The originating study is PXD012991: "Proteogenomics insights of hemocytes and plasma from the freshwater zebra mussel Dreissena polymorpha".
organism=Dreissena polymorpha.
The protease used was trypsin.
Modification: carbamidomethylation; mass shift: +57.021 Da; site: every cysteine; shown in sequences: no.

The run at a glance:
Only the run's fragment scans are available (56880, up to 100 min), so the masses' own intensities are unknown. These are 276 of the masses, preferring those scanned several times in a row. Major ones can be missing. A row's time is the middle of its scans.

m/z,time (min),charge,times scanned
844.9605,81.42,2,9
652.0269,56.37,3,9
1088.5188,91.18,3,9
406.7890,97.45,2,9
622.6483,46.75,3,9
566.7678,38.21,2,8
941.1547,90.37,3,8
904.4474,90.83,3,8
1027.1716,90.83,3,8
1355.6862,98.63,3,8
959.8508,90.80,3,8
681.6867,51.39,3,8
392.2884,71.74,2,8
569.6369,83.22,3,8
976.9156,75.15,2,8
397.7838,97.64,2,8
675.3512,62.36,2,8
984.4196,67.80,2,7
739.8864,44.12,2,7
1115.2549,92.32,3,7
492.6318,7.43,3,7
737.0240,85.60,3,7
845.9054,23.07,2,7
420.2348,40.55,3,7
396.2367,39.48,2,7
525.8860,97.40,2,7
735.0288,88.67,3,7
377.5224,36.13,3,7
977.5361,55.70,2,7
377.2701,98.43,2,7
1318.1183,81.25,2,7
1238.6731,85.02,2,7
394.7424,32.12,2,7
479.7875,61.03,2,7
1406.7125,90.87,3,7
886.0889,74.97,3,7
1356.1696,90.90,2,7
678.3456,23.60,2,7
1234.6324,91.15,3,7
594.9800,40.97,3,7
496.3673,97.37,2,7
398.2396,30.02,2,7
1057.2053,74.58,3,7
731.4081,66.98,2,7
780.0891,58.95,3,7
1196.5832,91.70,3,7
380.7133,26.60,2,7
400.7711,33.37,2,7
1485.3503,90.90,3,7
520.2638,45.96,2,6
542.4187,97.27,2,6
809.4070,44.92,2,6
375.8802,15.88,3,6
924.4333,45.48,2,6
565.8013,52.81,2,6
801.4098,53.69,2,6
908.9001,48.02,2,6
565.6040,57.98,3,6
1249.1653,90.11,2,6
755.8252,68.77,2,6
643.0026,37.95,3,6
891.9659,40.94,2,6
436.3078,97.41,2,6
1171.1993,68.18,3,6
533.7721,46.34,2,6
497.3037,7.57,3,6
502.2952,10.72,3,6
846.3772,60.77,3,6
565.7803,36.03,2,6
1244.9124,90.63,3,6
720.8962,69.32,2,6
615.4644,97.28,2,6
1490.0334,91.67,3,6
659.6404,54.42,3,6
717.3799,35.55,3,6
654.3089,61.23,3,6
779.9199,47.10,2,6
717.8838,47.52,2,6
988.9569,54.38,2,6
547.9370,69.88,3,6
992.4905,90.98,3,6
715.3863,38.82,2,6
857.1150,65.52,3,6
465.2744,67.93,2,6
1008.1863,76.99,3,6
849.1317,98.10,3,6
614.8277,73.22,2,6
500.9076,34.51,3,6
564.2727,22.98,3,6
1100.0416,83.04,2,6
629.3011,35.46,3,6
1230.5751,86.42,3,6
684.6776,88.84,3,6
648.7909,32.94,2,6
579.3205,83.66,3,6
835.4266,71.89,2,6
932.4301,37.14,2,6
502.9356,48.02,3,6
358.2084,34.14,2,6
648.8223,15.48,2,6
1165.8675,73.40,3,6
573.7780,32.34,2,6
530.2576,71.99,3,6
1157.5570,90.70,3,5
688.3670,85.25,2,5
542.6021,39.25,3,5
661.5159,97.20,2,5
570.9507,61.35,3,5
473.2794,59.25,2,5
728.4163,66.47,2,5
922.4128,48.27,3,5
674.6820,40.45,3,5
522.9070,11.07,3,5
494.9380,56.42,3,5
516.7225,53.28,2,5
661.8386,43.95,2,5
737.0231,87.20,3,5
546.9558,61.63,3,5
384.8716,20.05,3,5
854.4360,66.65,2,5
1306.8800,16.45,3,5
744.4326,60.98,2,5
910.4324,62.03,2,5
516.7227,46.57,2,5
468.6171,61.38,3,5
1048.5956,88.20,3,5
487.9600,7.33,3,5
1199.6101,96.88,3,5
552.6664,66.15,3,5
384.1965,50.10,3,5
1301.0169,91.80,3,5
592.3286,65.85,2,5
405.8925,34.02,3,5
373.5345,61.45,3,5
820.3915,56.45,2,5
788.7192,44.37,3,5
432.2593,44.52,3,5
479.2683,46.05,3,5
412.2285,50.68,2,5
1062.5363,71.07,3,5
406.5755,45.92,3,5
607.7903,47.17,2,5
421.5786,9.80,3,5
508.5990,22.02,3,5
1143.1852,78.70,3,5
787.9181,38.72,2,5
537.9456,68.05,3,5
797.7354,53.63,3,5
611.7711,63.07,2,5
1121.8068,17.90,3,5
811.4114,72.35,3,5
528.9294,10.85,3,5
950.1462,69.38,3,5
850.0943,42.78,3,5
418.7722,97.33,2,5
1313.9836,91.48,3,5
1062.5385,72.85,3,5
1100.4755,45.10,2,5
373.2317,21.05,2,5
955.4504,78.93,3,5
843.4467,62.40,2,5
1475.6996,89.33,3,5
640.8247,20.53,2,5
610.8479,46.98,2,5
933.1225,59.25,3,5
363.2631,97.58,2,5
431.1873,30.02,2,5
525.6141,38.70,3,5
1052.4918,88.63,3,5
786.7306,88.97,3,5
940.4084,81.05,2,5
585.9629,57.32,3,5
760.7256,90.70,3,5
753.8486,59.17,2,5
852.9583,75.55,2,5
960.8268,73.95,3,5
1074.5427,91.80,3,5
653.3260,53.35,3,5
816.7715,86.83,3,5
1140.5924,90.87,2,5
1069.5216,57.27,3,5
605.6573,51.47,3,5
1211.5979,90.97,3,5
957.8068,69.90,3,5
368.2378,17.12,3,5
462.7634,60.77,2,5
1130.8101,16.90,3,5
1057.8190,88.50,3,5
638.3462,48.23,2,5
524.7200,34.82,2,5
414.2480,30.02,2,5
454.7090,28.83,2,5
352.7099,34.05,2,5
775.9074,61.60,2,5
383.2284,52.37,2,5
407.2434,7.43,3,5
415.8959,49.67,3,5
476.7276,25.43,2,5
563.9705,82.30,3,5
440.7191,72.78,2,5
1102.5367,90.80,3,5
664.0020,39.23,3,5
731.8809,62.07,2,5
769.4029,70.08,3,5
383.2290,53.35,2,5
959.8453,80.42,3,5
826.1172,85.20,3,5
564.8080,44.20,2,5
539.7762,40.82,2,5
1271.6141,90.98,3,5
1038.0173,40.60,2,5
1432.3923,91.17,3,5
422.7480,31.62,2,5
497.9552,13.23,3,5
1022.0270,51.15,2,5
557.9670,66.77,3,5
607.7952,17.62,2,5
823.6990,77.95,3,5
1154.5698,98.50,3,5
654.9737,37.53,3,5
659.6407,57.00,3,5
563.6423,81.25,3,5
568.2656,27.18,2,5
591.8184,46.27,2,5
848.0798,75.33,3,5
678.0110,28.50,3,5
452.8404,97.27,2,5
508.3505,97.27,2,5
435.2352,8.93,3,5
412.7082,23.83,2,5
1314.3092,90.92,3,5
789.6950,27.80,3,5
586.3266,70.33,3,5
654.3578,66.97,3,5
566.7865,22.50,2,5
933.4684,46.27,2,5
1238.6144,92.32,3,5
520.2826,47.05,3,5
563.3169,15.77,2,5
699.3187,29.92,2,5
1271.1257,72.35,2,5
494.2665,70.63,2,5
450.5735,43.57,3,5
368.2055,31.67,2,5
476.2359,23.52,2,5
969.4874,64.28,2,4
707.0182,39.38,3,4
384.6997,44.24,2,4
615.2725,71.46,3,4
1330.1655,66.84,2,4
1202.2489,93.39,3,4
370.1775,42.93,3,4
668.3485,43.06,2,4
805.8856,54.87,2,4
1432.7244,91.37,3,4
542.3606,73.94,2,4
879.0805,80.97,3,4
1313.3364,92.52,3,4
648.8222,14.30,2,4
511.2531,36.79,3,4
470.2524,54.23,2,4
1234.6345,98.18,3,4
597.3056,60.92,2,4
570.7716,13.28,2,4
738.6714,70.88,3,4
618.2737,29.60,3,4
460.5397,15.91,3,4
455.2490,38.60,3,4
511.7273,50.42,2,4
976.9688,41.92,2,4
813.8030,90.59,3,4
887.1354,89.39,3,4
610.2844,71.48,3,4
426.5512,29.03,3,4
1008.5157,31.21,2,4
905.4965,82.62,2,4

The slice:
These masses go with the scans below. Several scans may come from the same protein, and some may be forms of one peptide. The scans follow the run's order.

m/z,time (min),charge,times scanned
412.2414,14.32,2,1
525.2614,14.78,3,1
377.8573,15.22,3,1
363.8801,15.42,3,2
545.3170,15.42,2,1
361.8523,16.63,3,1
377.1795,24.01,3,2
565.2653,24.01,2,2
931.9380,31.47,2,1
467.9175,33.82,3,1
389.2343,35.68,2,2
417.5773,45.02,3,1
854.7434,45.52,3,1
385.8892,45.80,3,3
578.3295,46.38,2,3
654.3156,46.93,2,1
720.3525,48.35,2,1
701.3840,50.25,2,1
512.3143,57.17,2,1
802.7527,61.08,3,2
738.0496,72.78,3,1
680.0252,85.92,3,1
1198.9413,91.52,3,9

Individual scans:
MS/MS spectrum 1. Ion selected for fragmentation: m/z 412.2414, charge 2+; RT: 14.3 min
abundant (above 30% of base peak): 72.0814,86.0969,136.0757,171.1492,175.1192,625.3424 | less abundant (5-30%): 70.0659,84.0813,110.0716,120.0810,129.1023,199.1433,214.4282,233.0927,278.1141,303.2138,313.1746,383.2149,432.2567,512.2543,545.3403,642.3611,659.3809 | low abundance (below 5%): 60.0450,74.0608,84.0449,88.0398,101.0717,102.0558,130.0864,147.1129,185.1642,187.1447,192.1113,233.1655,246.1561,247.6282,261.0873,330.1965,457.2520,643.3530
Fragment matches:
72.0814  V immonium
171.1492  a2
86.0969  L/I immonium
625.3424  y5
175.1192  y1
110.0716  H immonium
512.2543  y4
383.2149  y3
199.1433  b2
313.1746  y5^2+
84.0449  E-18 immonium
246.1561  y2
247.6282  y4-18^2+
102.0558  E immonium
Top candidate: VVIEHAR
P(correct): 98%
From: Serine/arginine-rich splicing factor 5 (DPMN_088791, A0A9D4KV70)

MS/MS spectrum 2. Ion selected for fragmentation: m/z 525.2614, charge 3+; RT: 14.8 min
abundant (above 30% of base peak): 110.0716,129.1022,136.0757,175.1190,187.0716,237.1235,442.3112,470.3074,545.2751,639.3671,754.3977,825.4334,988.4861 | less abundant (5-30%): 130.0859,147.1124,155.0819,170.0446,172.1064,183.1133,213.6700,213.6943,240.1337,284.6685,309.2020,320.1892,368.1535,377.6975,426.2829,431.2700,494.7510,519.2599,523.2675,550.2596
Fragment matches:
136.0757  Y immonium
187.0716  int. GE
175.1190  y1
825.4334  y7
754.3977  y6
545.2751  y9^2+
988.4861  y8
639.3671  y5
110.0716  H immonium
431.2700  y3
284.6685  y4^2+
519.2599  parent-18^3+
172.1064  a2
494.7510  y8^2+
320.1892  y5^2+
377.6975  y6^2+
368.1535  b4-18
Top candidate: QAGEVTYADAHKQR
P(correct): 99%
From: Serine/arginine-rich splicing factor 5 (DPMN_088791, A0A9D4KV70)

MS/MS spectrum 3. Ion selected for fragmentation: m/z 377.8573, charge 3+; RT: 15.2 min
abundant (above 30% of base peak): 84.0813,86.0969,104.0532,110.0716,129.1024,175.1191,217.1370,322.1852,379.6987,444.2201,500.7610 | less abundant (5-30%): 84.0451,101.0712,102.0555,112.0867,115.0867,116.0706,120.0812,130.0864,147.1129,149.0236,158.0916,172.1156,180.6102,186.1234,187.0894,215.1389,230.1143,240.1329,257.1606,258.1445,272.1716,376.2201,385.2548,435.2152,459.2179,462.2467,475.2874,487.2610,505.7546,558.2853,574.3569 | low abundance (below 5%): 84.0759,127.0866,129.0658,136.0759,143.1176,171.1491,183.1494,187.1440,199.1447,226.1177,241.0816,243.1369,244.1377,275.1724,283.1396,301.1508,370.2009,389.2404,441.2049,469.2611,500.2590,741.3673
Fragment matches:
86.0969  L/I immonium
444.2201  y7^2+
500.7610  y8^2+
104.0532  M immonium
217.1370  a2
175.1191  y1
322.1852  y5^2+
379.6987  y6^2+
487.2610  y4
84.0451  E-18 immonium
102.0555  E immonium
435.2152  y7-18^2+
101.0712  Q immonium
112.0867  R-17 immonium
158.0916  y1-17
244.1377  y4^2+
741.3673  y6-17
Top candidate: MIEDRPSQR
P(correct): 99%
From: Serine/arginine-rich splicing factor 5 (DPMN_088791, A0A9D4KV70)

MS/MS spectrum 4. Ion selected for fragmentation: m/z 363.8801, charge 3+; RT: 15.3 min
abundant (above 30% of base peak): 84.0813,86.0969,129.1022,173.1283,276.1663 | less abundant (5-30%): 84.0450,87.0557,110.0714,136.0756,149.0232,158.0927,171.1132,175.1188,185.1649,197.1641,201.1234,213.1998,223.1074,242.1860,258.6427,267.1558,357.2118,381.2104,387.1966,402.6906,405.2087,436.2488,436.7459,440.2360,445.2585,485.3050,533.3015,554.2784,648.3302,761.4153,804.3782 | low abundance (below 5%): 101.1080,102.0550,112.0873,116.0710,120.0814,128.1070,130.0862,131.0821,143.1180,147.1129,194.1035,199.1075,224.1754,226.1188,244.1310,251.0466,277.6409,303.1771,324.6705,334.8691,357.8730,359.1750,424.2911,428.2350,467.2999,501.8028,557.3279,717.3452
Fragment matches:
173.1283  a2
86.0969  L/I immonium
84.0813  K-17 immonium
276.1663  y2
405.2087  y3
445.2585  y7^2+
648.3302  y5
761.4153  y6
175.1188  y1
533.3015  y4
381.2104  y6^2+
436.7459  y7-17^2+
387.1966  y3-18
436.2488  y7-18^2+
258.6427  y4-17^2+
357.2118  int. KLD
485.3050  int. KLDK
201.1234  b2
242.1860  int. LK
84.0450  E-18 immonium
267.1558  y4^2+
158.0927  y1-17
101.1080  K immonium
244.1310  int. DK
324.6705  y5^2+
194.1035  y3-18^2+
357.8730  parent-18^3+
501.8028  y8^2+
112.0873  R-17 immonium
102.0550  E immonium
557.3279  b5
424.2911  b4-18
334.8691  y8^3+
Top candidate: SLKLDKETR
P(correct): 99%
From: a variant or close relative of Dynamin N-terminal domain-containing protein (DPMN_169964, A0A9D4DVC2)
Likely co-fragmented peptide: IVASYNHQR, 3+, precursor 363.19. Ions: y2 303.1771, y3 440.2360, y4 554.2784, y5 717.3452, y6 804.3782

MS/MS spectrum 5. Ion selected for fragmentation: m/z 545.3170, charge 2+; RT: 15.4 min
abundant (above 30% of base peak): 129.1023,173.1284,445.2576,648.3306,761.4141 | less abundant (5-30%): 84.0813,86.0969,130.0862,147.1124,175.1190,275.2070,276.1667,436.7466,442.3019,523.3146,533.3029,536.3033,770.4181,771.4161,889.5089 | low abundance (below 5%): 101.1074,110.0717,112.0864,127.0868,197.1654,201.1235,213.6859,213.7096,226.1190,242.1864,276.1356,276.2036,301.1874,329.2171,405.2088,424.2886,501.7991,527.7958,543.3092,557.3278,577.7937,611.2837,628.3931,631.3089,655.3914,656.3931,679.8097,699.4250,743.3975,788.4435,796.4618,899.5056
The same neutral mass as scan 4, at another charge and at about the same time. The peaks in common include that scan's y1, y2, y3, y4, y5, y6, y7^2+ and y8^2+.
Fragment matches:
761.4141  y6
173.1284  a2
445.2576  y7^2+
648.3306  y5
84.0813  K-17 immonium
276.1667  y2
889.5089  y7
533.3029  y4
86.0969  L/I immonium
175.1190  y1
436.7466  y7-17^2+
442.3019  b4
201.1235  b2
405.2088  y3
501.7991  y8^2+
424.2886  b4-18
242.1864  int. LK
101.1074  K immonium
796.4618  b7-18
631.3089  y5-17
743.3975  y6-18
112.0864  R-17 immonium
557.3278  b5
329.2171  b3
Top candidate: SLKLDKETR
P(correct): 99%
From: a variant or close relative of Dynamin N-terminal domain-containing protein (DPMN_169964, A0A9D4DVC2)

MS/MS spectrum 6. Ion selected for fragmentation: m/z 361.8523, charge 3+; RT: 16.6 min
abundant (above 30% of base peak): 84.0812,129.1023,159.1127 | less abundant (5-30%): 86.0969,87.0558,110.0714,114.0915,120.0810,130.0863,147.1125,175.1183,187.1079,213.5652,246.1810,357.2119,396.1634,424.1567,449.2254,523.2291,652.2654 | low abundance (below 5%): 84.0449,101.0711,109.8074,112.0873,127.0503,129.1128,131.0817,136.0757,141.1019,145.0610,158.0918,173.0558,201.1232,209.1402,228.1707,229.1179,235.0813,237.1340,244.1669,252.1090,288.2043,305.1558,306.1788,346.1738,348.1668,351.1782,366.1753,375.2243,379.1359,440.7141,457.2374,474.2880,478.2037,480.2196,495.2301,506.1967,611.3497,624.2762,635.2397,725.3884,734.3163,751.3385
Fragment matches:
159.1127  a2
129.1023  y1-18
84.0812  K-17 immonium
147.1125  y1
130.0863  y1-17
110.0714  H immonium
246.1810  y2
87.0558  N immonium
449.2254  y8^2+
424.1567  int. GDNH
187.1079  b2
357.2119  y3-18
252.1090  int. NH
84.0449  E-18 immonium
611.3497  y5
351.1782  int. NHV
237.1340  int. HV
440.7141  y8-17^2+
474.2880  y4
725.3884  y6
480.2196  int. NHVE
228.1707  y2-18
306.1788  y5^2+
209.1402  int. HV-28
173.0558  int. GD
366.1753  int. HVE
229.1179  int. VE
145.0610  int. GD-28
348.1668  int. HVE-18
375.2243  y3
201.1232  int. VE-28
Top candidate: SVGDNHVEVK
P(correct): 99%
From: Ig-like domain-containing protein (DPMN_062585, A0A9D4HJH1)

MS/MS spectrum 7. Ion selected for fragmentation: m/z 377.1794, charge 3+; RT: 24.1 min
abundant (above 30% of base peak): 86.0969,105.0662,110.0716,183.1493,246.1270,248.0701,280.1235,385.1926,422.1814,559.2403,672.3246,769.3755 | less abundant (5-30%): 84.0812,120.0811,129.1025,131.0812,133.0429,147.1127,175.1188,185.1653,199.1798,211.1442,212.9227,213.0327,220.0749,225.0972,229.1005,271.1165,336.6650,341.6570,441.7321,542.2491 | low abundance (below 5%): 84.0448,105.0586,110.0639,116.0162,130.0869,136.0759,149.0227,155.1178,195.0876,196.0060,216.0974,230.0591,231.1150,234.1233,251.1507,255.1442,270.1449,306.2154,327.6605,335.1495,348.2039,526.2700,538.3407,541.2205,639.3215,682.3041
Fragment matches:
559.2403  y4
86.0969  L/I immonium
280.1235  y4^2+
385.1926  y6^2+
422.1814  y3
183.1493  int. LP-28
769.3755  y6
110.0716  H immonium
672.3246  y5
248.0701  b2
211.1442  int. LP
336.6650  y5^2+
175.1188  y1
271.1165  y4-18^2+
133.0429  C(cam) immonium
220.0749  a2
441.7321  y7^2+
225.0972  int. HS
327.6605  y5-18^2+
348.2039  int. PLH
251.1507  int. LH
230.0591  b2-18
335.1495  y2
Top candidate: SCLPLHSCR
P(correct): 99%
From: Dynamin N-terminal domain-containing protein (DPMN_169964, A0A9D4DVC2)

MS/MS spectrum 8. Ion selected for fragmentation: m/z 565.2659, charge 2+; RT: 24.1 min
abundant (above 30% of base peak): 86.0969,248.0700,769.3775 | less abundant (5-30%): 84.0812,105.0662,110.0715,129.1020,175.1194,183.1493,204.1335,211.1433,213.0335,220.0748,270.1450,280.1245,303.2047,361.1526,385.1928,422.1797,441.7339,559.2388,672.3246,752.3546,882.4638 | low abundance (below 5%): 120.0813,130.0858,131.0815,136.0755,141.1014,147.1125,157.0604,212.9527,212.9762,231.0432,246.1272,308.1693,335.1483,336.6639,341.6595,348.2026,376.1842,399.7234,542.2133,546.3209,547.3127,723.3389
The same neutral mass as scan 7, in a different charge state and at about the same time. Shared peaks include scan 7's y3, y4, y4^2+, y5, y5^2+, y6, y6^2+ and y7^2+.
Fragment matches:
769.3775  y6
248.0700  b2
86.0969  L/I immonium
385.1928  y6^2+
559.2388  y4
882.4638  y7
280.1245  y4^2+
110.0715  H immonium
672.3246  y5
422.1797  y3
220.0748  a2
175.1194  y1
752.3546  y6-17
183.1493  int. LP-28
361.1526  b3
441.7339  y7^2+
211.1433  int. LP
542.2133  y4-17
336.6639  y5^2+
348.2026  int. PLH
335.1483  y2
376.1842  y6-18^2+
Top candidate: SCLPLHSCR
P(correct): 99%
From: Dynamin N-terminal domain-containing protein (DPMN_169964, A0A9D4DVC2)

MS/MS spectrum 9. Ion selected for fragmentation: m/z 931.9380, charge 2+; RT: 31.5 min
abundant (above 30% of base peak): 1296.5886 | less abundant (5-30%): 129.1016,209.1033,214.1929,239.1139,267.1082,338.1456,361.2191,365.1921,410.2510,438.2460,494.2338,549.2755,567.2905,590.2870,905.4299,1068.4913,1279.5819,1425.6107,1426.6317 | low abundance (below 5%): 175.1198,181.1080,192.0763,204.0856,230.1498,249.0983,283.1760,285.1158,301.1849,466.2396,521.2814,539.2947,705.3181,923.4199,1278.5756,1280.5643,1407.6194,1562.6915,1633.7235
Fragment matches:
1296.5886  y11
567.2905  b5
590.2870  y5
338.1456  int. AHE
267.1082  int. HE
1425.6107  y12
209.1033  int. AH
361.2191  y3
438.2460  b4
1068.4913  y9
905.4299  y8
410.2510  a4
549.2755  b5-18
1279.5819  y11-17
239.1139  int. HE-28
249.0983  int. HE-18
175.1198  y1
1407.6194  y12-18
283.1760  b3-18
539.2947  a5
923.4199  parent-17^2+
230.1498  b2
705.3181  y6
1562.6915  y13
1633.7235  y14
1278.5756  y11-18
466.2396  int. KAHE
301.1849  b3
181.1080  int. AH-28
Top candidate: TKAHEPMYSIDNDVSR
P(correct): 99%
From: Dynamin N-terminal domain-containing protein (DPMN_169964, A0A9D4DVC2)

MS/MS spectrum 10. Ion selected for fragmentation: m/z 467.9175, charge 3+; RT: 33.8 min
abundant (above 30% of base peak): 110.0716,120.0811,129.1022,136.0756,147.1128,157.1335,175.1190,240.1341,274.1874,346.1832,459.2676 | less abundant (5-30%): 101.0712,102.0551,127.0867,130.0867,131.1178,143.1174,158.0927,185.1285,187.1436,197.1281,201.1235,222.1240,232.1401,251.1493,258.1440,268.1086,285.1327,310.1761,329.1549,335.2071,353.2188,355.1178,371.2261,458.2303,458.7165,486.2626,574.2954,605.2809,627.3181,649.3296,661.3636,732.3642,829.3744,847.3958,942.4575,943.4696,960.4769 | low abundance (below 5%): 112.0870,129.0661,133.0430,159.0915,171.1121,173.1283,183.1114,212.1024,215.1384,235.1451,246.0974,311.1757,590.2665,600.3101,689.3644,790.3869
Fragment matches:
157.1335  a2
175.1190  y1
346.1832  y3
459.2676  y4
732.3642  y7
960.4769  y9
574.2954  y5
847.3958  y8
185.1285  b2
371.2261  int. IEK
232.1401  y2
329.1549  y3-17
158.0927  y1-17
102.0551  E immonium
943.4696  b9
353.2188  int. IEK-18
942.4575  y9-18
829.3744  y8-18
112.0870  R-17 immonium
600.3101  y11-18^2+
Top candidate: AIEKLDGTDINGR
P(correct): 99%
From: Serine/arginine-rich splicing factor 5 (DPMN_088791, A0A9D4KV70)

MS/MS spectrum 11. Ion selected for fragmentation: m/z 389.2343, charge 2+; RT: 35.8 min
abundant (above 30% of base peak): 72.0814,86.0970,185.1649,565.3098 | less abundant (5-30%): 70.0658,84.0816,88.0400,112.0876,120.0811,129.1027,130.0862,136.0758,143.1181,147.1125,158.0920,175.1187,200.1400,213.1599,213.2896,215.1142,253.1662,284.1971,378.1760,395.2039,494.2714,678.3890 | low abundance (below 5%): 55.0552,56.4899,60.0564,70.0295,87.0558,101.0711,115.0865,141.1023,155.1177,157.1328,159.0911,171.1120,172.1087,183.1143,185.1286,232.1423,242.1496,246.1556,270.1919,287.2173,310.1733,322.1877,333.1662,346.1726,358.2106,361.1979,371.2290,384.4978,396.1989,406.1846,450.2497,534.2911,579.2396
Fragment matches:
86.0970  L/I immonium
185.1649  a2
72.0814  V immonium
565.3098  y5
213.1599  b2
175.1187  y1
494.2714  y4
395.2039  y3
378.1760  y3-17
136.0758  Y immonium
158.0920  y1-17
215.1142  y2-17
678.3890  y6
112.0876  R-17 immonium
143.1181  int. AV-28
284.1971  b3
185.1286  int. LA
171.1120  int. AV
232.1423  y2
157.1328  int. LA-28
Top candidate: VLAVYGR
P(correct): 99%
From: Dynamin N-terminal domain-containing protein (DPMN_169964, A0A9D4DVC2)

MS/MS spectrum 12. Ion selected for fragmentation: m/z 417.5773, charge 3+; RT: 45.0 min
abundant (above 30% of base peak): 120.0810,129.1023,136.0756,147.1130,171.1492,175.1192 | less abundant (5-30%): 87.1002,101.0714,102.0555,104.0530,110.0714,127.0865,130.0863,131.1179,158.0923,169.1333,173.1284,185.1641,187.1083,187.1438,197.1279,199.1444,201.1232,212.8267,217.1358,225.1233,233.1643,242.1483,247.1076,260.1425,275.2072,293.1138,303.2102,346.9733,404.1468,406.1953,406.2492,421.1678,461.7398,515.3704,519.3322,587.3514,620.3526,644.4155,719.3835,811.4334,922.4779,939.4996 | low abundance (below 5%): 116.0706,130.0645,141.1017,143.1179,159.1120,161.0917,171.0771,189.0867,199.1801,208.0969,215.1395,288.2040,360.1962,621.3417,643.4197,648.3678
Fragment matches:
129.1023  y1-18
171.1492  a2
147.1130  y1
136.0756  Y immonium
811.4334  y6
130.0863  y1-17
199.1444  b2
102.0555  E immonium
275.2072  y2
461.7398  y7-17^2+
406.2492  y3
101.0714  Q immonium
406.1953  int. YEI
104.0530  M immonium
519.3322  y4
922.4779  y7-17
939.4996  y7
648.3678  y5
Top candidate: VVLQYEIMKK
P(correct): 99%
From: Uncharacterized protein (DPMN_105039, A0A9D4K225)

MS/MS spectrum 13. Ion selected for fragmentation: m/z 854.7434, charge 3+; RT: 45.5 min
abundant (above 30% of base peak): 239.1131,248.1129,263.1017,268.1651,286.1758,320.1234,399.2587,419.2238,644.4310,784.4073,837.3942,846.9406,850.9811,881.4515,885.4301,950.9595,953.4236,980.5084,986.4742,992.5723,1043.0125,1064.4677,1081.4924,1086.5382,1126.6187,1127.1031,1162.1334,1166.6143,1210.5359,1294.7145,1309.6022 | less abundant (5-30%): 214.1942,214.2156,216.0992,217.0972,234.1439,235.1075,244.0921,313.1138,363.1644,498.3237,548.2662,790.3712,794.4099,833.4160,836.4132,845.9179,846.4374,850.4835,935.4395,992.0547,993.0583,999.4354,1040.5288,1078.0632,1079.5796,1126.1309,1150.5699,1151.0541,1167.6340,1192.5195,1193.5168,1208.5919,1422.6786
Fragment matches:
268.1651  int. SVV-18
986.4742  y19^2+
320.1234  b3
950.9595  y18^2+
980.5084  y9
881.4515  y8
1086.5382  y21^2+
286.1758  int. SVV
263.1017  b2
1166.6143  y11
784.4073  y15^2+
885.4301  y17^2+
1294.7145  y12
1043.0125  y20^2+
1079.5796  y10
833.4160  y16-17^2+
234.1439  y2
1150.5699  y23^2+
794.4099  y7
244.0921  int. DGA
216.0992  int. GAS
235.1075  a2
Top candidate: FDGASIAMSDTGDKSVVSGRPSYSK
P(correct): 99%
From: Ig-like domain-containing protein (DPMN_062585, A0A9D4HJH1)

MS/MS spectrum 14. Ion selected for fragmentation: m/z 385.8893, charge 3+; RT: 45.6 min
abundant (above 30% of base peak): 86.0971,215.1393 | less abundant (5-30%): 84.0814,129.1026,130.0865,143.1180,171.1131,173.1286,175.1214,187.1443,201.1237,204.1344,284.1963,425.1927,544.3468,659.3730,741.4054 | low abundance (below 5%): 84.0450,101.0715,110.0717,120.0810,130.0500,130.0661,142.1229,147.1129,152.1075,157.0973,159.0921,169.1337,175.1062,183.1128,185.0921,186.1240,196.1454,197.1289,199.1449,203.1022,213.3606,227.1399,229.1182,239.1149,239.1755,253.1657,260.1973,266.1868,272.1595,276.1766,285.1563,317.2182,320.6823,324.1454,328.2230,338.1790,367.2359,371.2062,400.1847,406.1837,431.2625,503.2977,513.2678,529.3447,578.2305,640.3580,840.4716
Fragment matches:
86.0971  L/I immonium
215.1393  b2
143.1180  int. LG-28
171.1131  int. LG
173.1286  int. TV-28
187.1443  a2
204.1344  y2
130.0865  y1-17
129.1026  y1-18
84.0814  K-17 immonium
201.1237  int. TV
425.1927  int. THW
741.4054  y6
147.1129  y1
503.2977  y4
239.1149  int. TH
110.0717  H immonium
197.1289  b2-18
185.0921  int. TT-18
203.1022  int. TT
159.0921  W immonium
840.4716  y7
175.1062  int. TT-28
640.3580  y5
324.1454  int. HW
371.2062  y6^2+
317.2182  y3
183.1128  int. TV-18
186.1240  y2-18
320.6823  y5^2+
Top candidate: ITTVTHWLGK
P(correct): 99%
From: Dynamin N-terminal domain-containing protein (DPMN_169964, A0A9D4DVC2)

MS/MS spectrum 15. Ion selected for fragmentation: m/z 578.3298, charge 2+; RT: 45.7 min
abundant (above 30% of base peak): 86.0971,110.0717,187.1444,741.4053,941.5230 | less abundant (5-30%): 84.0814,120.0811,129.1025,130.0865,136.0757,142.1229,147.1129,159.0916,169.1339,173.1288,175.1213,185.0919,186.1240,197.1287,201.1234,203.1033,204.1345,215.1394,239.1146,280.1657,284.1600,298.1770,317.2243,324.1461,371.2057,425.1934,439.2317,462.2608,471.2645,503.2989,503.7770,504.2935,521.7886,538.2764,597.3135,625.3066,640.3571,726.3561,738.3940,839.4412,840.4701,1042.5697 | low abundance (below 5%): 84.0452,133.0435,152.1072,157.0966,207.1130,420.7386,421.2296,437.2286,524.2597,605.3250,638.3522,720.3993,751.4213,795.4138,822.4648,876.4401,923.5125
Same neutral mass as scan 14, at another charge and at about the same time. The peaks in common include that scan's b2, y1, y2, y4, y5, y6, y6^2+ and y7.
Fragment matches:
86.0971  L/I immonium
187.1444  a2
110.0717  H immonium
741.4053  y6
941.5230  y8
204.1345  y2
215.1394  b2
129.1025  y1-18
503.2989  y4
840.4701  y7
298.1770  b3-18
197.1287  b2-18
173.1288  int. TV-28
1042.5697  y9
640.3571  y5
84.0814  K-17 immonium
159.0916  W immonium
147.1129  y1
521.7886  y9^2+
425.1934  int. THW
471.2645  y8^2+
130.0865  y1-17
839.4412  b7
462.2608  y8-18^2+
239.1146  int. TH
324.1461  int. HW
201.1234  int. TV
439.2317  int. TVTH
185.0919  int. TT-18
538.2764  int. THWL
186.1240  y2-18
371.2057  y6^2+
203.1033  int. TT
923.5125  y8-18
437.2286  int. HWL
524.2597  int. VTHW
822.4648  y7-18
420.7386  y7^2+
Top candidate: ITTVTHWLGK
P(correct): 99%
From: Dynamin N-terminal domain-containing protein (DPMN_169964, A0A9D4DVC2)

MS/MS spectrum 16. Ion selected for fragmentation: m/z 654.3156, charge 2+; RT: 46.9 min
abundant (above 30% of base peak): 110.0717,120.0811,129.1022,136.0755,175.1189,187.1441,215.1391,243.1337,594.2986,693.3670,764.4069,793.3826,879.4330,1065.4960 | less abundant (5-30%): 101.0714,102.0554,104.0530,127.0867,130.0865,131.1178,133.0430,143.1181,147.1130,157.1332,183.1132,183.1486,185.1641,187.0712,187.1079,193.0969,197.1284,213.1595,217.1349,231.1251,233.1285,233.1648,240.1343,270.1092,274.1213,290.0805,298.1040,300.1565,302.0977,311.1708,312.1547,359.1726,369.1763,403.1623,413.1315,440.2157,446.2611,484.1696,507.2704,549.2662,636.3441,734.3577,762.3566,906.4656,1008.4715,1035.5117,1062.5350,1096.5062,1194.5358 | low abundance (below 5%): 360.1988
Fragment matches:
215.1391  a2
1065.4960  y10
594.2986  y5
243.1337  b2
693.3670  y6
879.4330  y8
764.4069  y7
175.1189  y1
120.0811  F immonium
102.0554  E immonium
300.1565  b3
507.2704  y4
187.0712  int. EG
1194.5358  y11
1008.4715  y9
302.0977  int. GED
440.2157  y8^2+
187.1079  int. VS
360.1988  y3
Top candidate: LEGEDAVSFANR
P(correct): 99%
From: Phospholipid/glycerol acyltransferase domain-containing protein (DPMN_098181, A0A9D4LEP3)
Likely co-fragmented peptide: ICEIPFNSSNK, 2+, precursor 654.82. Ions: y1 147.1130, b2 274.1213, b3 403.1623, y5 549.2662, y7 793.3826, y8 906.4656, y9 1035.5117

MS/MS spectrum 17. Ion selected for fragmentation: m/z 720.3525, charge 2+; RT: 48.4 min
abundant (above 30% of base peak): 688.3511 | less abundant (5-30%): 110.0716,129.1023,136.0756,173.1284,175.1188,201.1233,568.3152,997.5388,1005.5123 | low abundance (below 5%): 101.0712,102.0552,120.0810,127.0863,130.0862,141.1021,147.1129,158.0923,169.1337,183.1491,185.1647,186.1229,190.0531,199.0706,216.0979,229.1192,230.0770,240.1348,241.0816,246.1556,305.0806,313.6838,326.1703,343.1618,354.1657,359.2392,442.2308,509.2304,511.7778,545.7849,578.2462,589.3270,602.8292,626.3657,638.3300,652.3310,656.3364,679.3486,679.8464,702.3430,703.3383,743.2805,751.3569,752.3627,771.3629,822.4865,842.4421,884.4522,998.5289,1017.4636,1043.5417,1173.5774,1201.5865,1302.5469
Fragment matches:
688.3511  parent-64^2+
568.3152  y9^2+
175.1188  y1
1005.5123  y8-17
136.0756  Y immonium
359.2392  y3
1017.4636  b8-64
1201.5865  b10-64
842.4421  y7-17
589.3270  y5
158.0923  y1-17
305.0806  b2
354.1657  b3-64
190.0531  b1
102.0552  E immonium
241.0816  b2-64
246.1556  y2
511.7778  y8^2+
Top candidate: (ac)-M(ox)DIYNRTELAR
P(correct): 99%
From: Dynamin N-terminal domain-containing protein (DPMN_169964, A0A9D4DVC2)

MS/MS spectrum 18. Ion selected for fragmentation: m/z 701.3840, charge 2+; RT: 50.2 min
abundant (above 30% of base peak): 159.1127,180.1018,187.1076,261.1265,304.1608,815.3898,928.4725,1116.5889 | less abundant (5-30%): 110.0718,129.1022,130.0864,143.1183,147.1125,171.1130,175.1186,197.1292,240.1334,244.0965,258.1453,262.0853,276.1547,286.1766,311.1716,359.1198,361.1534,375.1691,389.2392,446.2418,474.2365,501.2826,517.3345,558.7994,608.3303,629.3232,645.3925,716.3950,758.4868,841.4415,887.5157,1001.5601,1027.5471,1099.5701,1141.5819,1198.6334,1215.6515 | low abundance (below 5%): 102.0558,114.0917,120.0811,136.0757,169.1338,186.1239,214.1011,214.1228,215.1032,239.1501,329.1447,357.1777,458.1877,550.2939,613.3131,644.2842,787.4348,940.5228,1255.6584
Fragment matches: nothing assigned
Top candidate: not identified

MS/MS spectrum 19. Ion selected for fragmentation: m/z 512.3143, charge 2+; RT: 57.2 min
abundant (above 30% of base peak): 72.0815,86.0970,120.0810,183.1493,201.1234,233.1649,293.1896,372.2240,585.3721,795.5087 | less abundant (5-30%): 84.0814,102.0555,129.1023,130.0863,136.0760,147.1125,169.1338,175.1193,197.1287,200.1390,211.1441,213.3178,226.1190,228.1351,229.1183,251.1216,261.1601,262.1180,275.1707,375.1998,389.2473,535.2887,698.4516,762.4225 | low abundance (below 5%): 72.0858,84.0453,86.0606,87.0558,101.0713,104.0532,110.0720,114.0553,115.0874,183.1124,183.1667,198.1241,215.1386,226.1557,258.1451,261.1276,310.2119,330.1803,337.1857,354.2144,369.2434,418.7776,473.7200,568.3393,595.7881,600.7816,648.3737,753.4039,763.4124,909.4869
Fragment matches:
585.3721  y5
86.0970  L/I immonium
372.2240  y3-17
795.5087  y7
183.1493  int. PL-28
293.1896  y5^2+
201.1234  a2
72.0815  V immonium
211.1441  int. PL
229.1183  b2
175.1193  y1
197.1287  int. PV
389.2473  y3
102.0555  E immonium
169.1338  int. PV-28
698.4516  y6
84.0453  E-18 immonium
310.2119  int. LPV
215.1386  int. LT
Top candidate: VEPLPVLTR
P(correct): 99%
From: Dynamin N-terminal domain-containing protein (DPMN_169964, A0A9D4DVC2)

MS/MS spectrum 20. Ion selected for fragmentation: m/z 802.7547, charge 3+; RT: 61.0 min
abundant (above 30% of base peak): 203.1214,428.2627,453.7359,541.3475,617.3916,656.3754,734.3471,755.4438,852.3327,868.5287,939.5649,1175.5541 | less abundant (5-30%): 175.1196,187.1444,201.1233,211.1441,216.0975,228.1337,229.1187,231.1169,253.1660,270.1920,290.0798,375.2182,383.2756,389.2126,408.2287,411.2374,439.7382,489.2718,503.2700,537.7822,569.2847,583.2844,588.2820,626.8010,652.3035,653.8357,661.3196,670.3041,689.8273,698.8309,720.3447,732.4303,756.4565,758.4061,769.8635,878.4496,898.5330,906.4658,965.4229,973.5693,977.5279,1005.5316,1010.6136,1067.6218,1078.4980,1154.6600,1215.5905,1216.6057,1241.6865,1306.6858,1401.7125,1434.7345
Fragment matches: nothing assigned
Top candidate: no reliable match

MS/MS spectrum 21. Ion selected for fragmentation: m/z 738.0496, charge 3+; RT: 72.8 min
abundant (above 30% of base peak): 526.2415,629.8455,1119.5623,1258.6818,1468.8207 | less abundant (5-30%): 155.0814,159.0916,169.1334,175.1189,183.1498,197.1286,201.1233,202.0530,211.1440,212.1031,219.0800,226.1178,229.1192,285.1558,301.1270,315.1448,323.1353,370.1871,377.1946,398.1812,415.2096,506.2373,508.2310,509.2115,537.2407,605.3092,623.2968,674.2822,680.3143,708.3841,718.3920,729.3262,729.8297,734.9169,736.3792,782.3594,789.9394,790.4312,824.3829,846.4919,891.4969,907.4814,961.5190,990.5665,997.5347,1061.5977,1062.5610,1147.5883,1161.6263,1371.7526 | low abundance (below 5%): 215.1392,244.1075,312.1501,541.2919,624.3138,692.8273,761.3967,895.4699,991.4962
Fragment matches: nothing assigned
Top candidate: unidentified

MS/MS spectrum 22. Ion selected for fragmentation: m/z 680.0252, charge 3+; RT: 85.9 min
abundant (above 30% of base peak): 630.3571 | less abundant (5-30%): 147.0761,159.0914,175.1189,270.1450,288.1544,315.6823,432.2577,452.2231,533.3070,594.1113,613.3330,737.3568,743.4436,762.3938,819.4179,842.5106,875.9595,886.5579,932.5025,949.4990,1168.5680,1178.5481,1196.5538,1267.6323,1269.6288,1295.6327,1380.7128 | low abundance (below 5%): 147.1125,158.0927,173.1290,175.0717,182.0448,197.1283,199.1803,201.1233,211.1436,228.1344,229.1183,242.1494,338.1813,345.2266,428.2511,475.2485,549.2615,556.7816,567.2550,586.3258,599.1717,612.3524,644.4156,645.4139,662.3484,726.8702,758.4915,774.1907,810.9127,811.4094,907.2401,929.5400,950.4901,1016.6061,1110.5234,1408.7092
Fragment matches:
630.3571  y6
743.4436  y7
175.1189  y1
819.4179  y15^2+
315.6823  y6^2+
1267.6323  a12
875.9595  y16^2+
1295.6327  b12
270.1450  b3-18
533.3070  y5
1196.5538  b11
1178.5481  b11-18
432.2577  y4
949.4990  b9
842.5106  y8
613.3330  y6-17
762.3938  y14^2+
1380.7128  a13
932.5025  y17^2+
147.0761  a2
288.1544  b3
1168.5680  a11
201.1233  int. SL
929.5400  y9
726.8702  y13^2+
228.1344  int. LN
158.0927  y1-17
1408.7092  b13
175.0717  b2
428.2511  int. SLLN
586.3258  b6
612.3524  y6-18
345.2266  y3
811.4094  y15-17^2+ iso1
173.1290  int. SL-28
211.1436  int. LP
810.9127  y15-17^2+
Top candidate: SSLLNALLDCSVLPTSGIR and a sodium ion in place of a proton (+21.982 Da), position not fixed by the fragments
P(correct): 90%
From: Dynamin N-terminal domain-containing protein (DPMN_169964, A0A9D4DVC2)

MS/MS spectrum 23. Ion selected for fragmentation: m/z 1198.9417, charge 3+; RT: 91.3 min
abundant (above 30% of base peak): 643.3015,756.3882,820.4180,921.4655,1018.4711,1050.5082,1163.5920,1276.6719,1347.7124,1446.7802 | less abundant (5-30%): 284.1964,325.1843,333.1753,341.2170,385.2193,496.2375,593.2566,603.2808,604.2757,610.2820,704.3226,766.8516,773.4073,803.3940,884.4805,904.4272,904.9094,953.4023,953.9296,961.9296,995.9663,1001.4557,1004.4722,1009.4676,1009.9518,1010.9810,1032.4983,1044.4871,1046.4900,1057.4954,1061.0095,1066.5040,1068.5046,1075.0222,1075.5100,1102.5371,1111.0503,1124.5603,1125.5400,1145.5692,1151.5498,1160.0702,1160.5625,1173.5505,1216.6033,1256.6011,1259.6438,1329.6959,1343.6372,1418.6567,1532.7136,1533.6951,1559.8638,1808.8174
Fragment matches: nothing assigned
Top candidate: no confident match

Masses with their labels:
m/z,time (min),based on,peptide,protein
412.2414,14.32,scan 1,VVIEHAR,Serine/arginine-rich splicing factor 5 (A0A9D4KV70)
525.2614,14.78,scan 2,QAGEVTYADAHKQR,Serine/arginine-rich splicing factor 5 (A0A9D4KV70)
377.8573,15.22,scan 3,MIEDRPSQR,Serine/arginine-rich splicing factor 5 (A0A9D4KV70)
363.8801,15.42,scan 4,SLKLDKETR,a variant or close relative of Dynamin N-terminal domain-containing protein (A0A9D4DVC2)
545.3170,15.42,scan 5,SLKLDKETR,a variant or close relative of Dynamin N-terminal domain-containing protein (A0A9D4DVC2)
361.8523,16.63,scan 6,SVGDNHVEVK,Ig-like domain-containing protein (A0A9D4HJH1)
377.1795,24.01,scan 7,SCLPLHSCR,Dynamin N-terminal domain-containing protein (A0A9D4DVC2)
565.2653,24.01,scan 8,SCLPLHSCR,Dynamin N-terminal domain-containing protein (A0A9D4DVC2)
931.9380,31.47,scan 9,TKAHEPMYSIDNDVSR,Dynamin N-terminal domain-containing protein (A0A9D4DVC2)
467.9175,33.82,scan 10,AIEKLDGTDINGR,Serine/arginine-rich splicing factor 5 (A0A9D4KV70)
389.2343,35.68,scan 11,VLAVYGR,Dynamin N-terminal domain-containing protein (A0A9D4DVC2)
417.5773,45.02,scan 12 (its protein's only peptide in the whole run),VVLQYEIMKK,Uncharacterized protein (A0A9D4K225) (rests on one peptide)
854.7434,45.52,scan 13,FDGASIAMSDTGDKSVVSGRPSYSK,Ig-like domain-containing protein (A0A9D4HJH1)
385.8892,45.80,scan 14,ITTVTHWLGK,Dynamin N-terminal domain-containing protein (A0A9D4DVC2)
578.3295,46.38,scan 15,ITTVTHWLGK,Dynamin N-terminal domain-containing protein (A0A9D4DVC2)
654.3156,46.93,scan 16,LEGEDAVSFANR,Phospholipid/glycerol acyltransferase domain-containing protein (A0A9D4LEP3)
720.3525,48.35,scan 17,(ac)-M(ox)DIYNRTELAR,Dynamin N-terminal domain-containing protein (A0A9D4DVC2)
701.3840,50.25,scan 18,unknown,-
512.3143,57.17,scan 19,VEPLPVLTR,Dynamin N-terminal domain-containing protein (A0A9D4DVC2)
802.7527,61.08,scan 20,unknown,-
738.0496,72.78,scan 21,unknown,-
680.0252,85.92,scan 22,SSLLNALLDCSVLPTSGIR with a sodium ion in place of a proton (+21.982 Da) (unlocalised),Dynamin N-terminal domain-containing protein (A0A9D4DVC2)
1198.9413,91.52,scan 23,unknown,-

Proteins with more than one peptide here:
- Scans 1, 2, 3 and 10: 4 peptides of Serine/arginine-rich splicing factor 5 (DPMN_088791, A0A9D4KV70). These scans cover residues 99-105, 168-181, 198-210 and 214-222 of its 313 residues.
- Scans 4, 5, 7, 8, 9, 11, 14, 15, 17, 19 and 22: 8 peptides of Dynamin N-terminal domain-containing protein (DPMN_169964, A0A9D4DVC2) or of its close relatives.
- Scans 6 and 13: 2 peptides of Ig-like domain-containing protein (DPMN_062585, A0A9D4HJH1). These scans cover residues 216-240 and 294-303 of its 504 residues.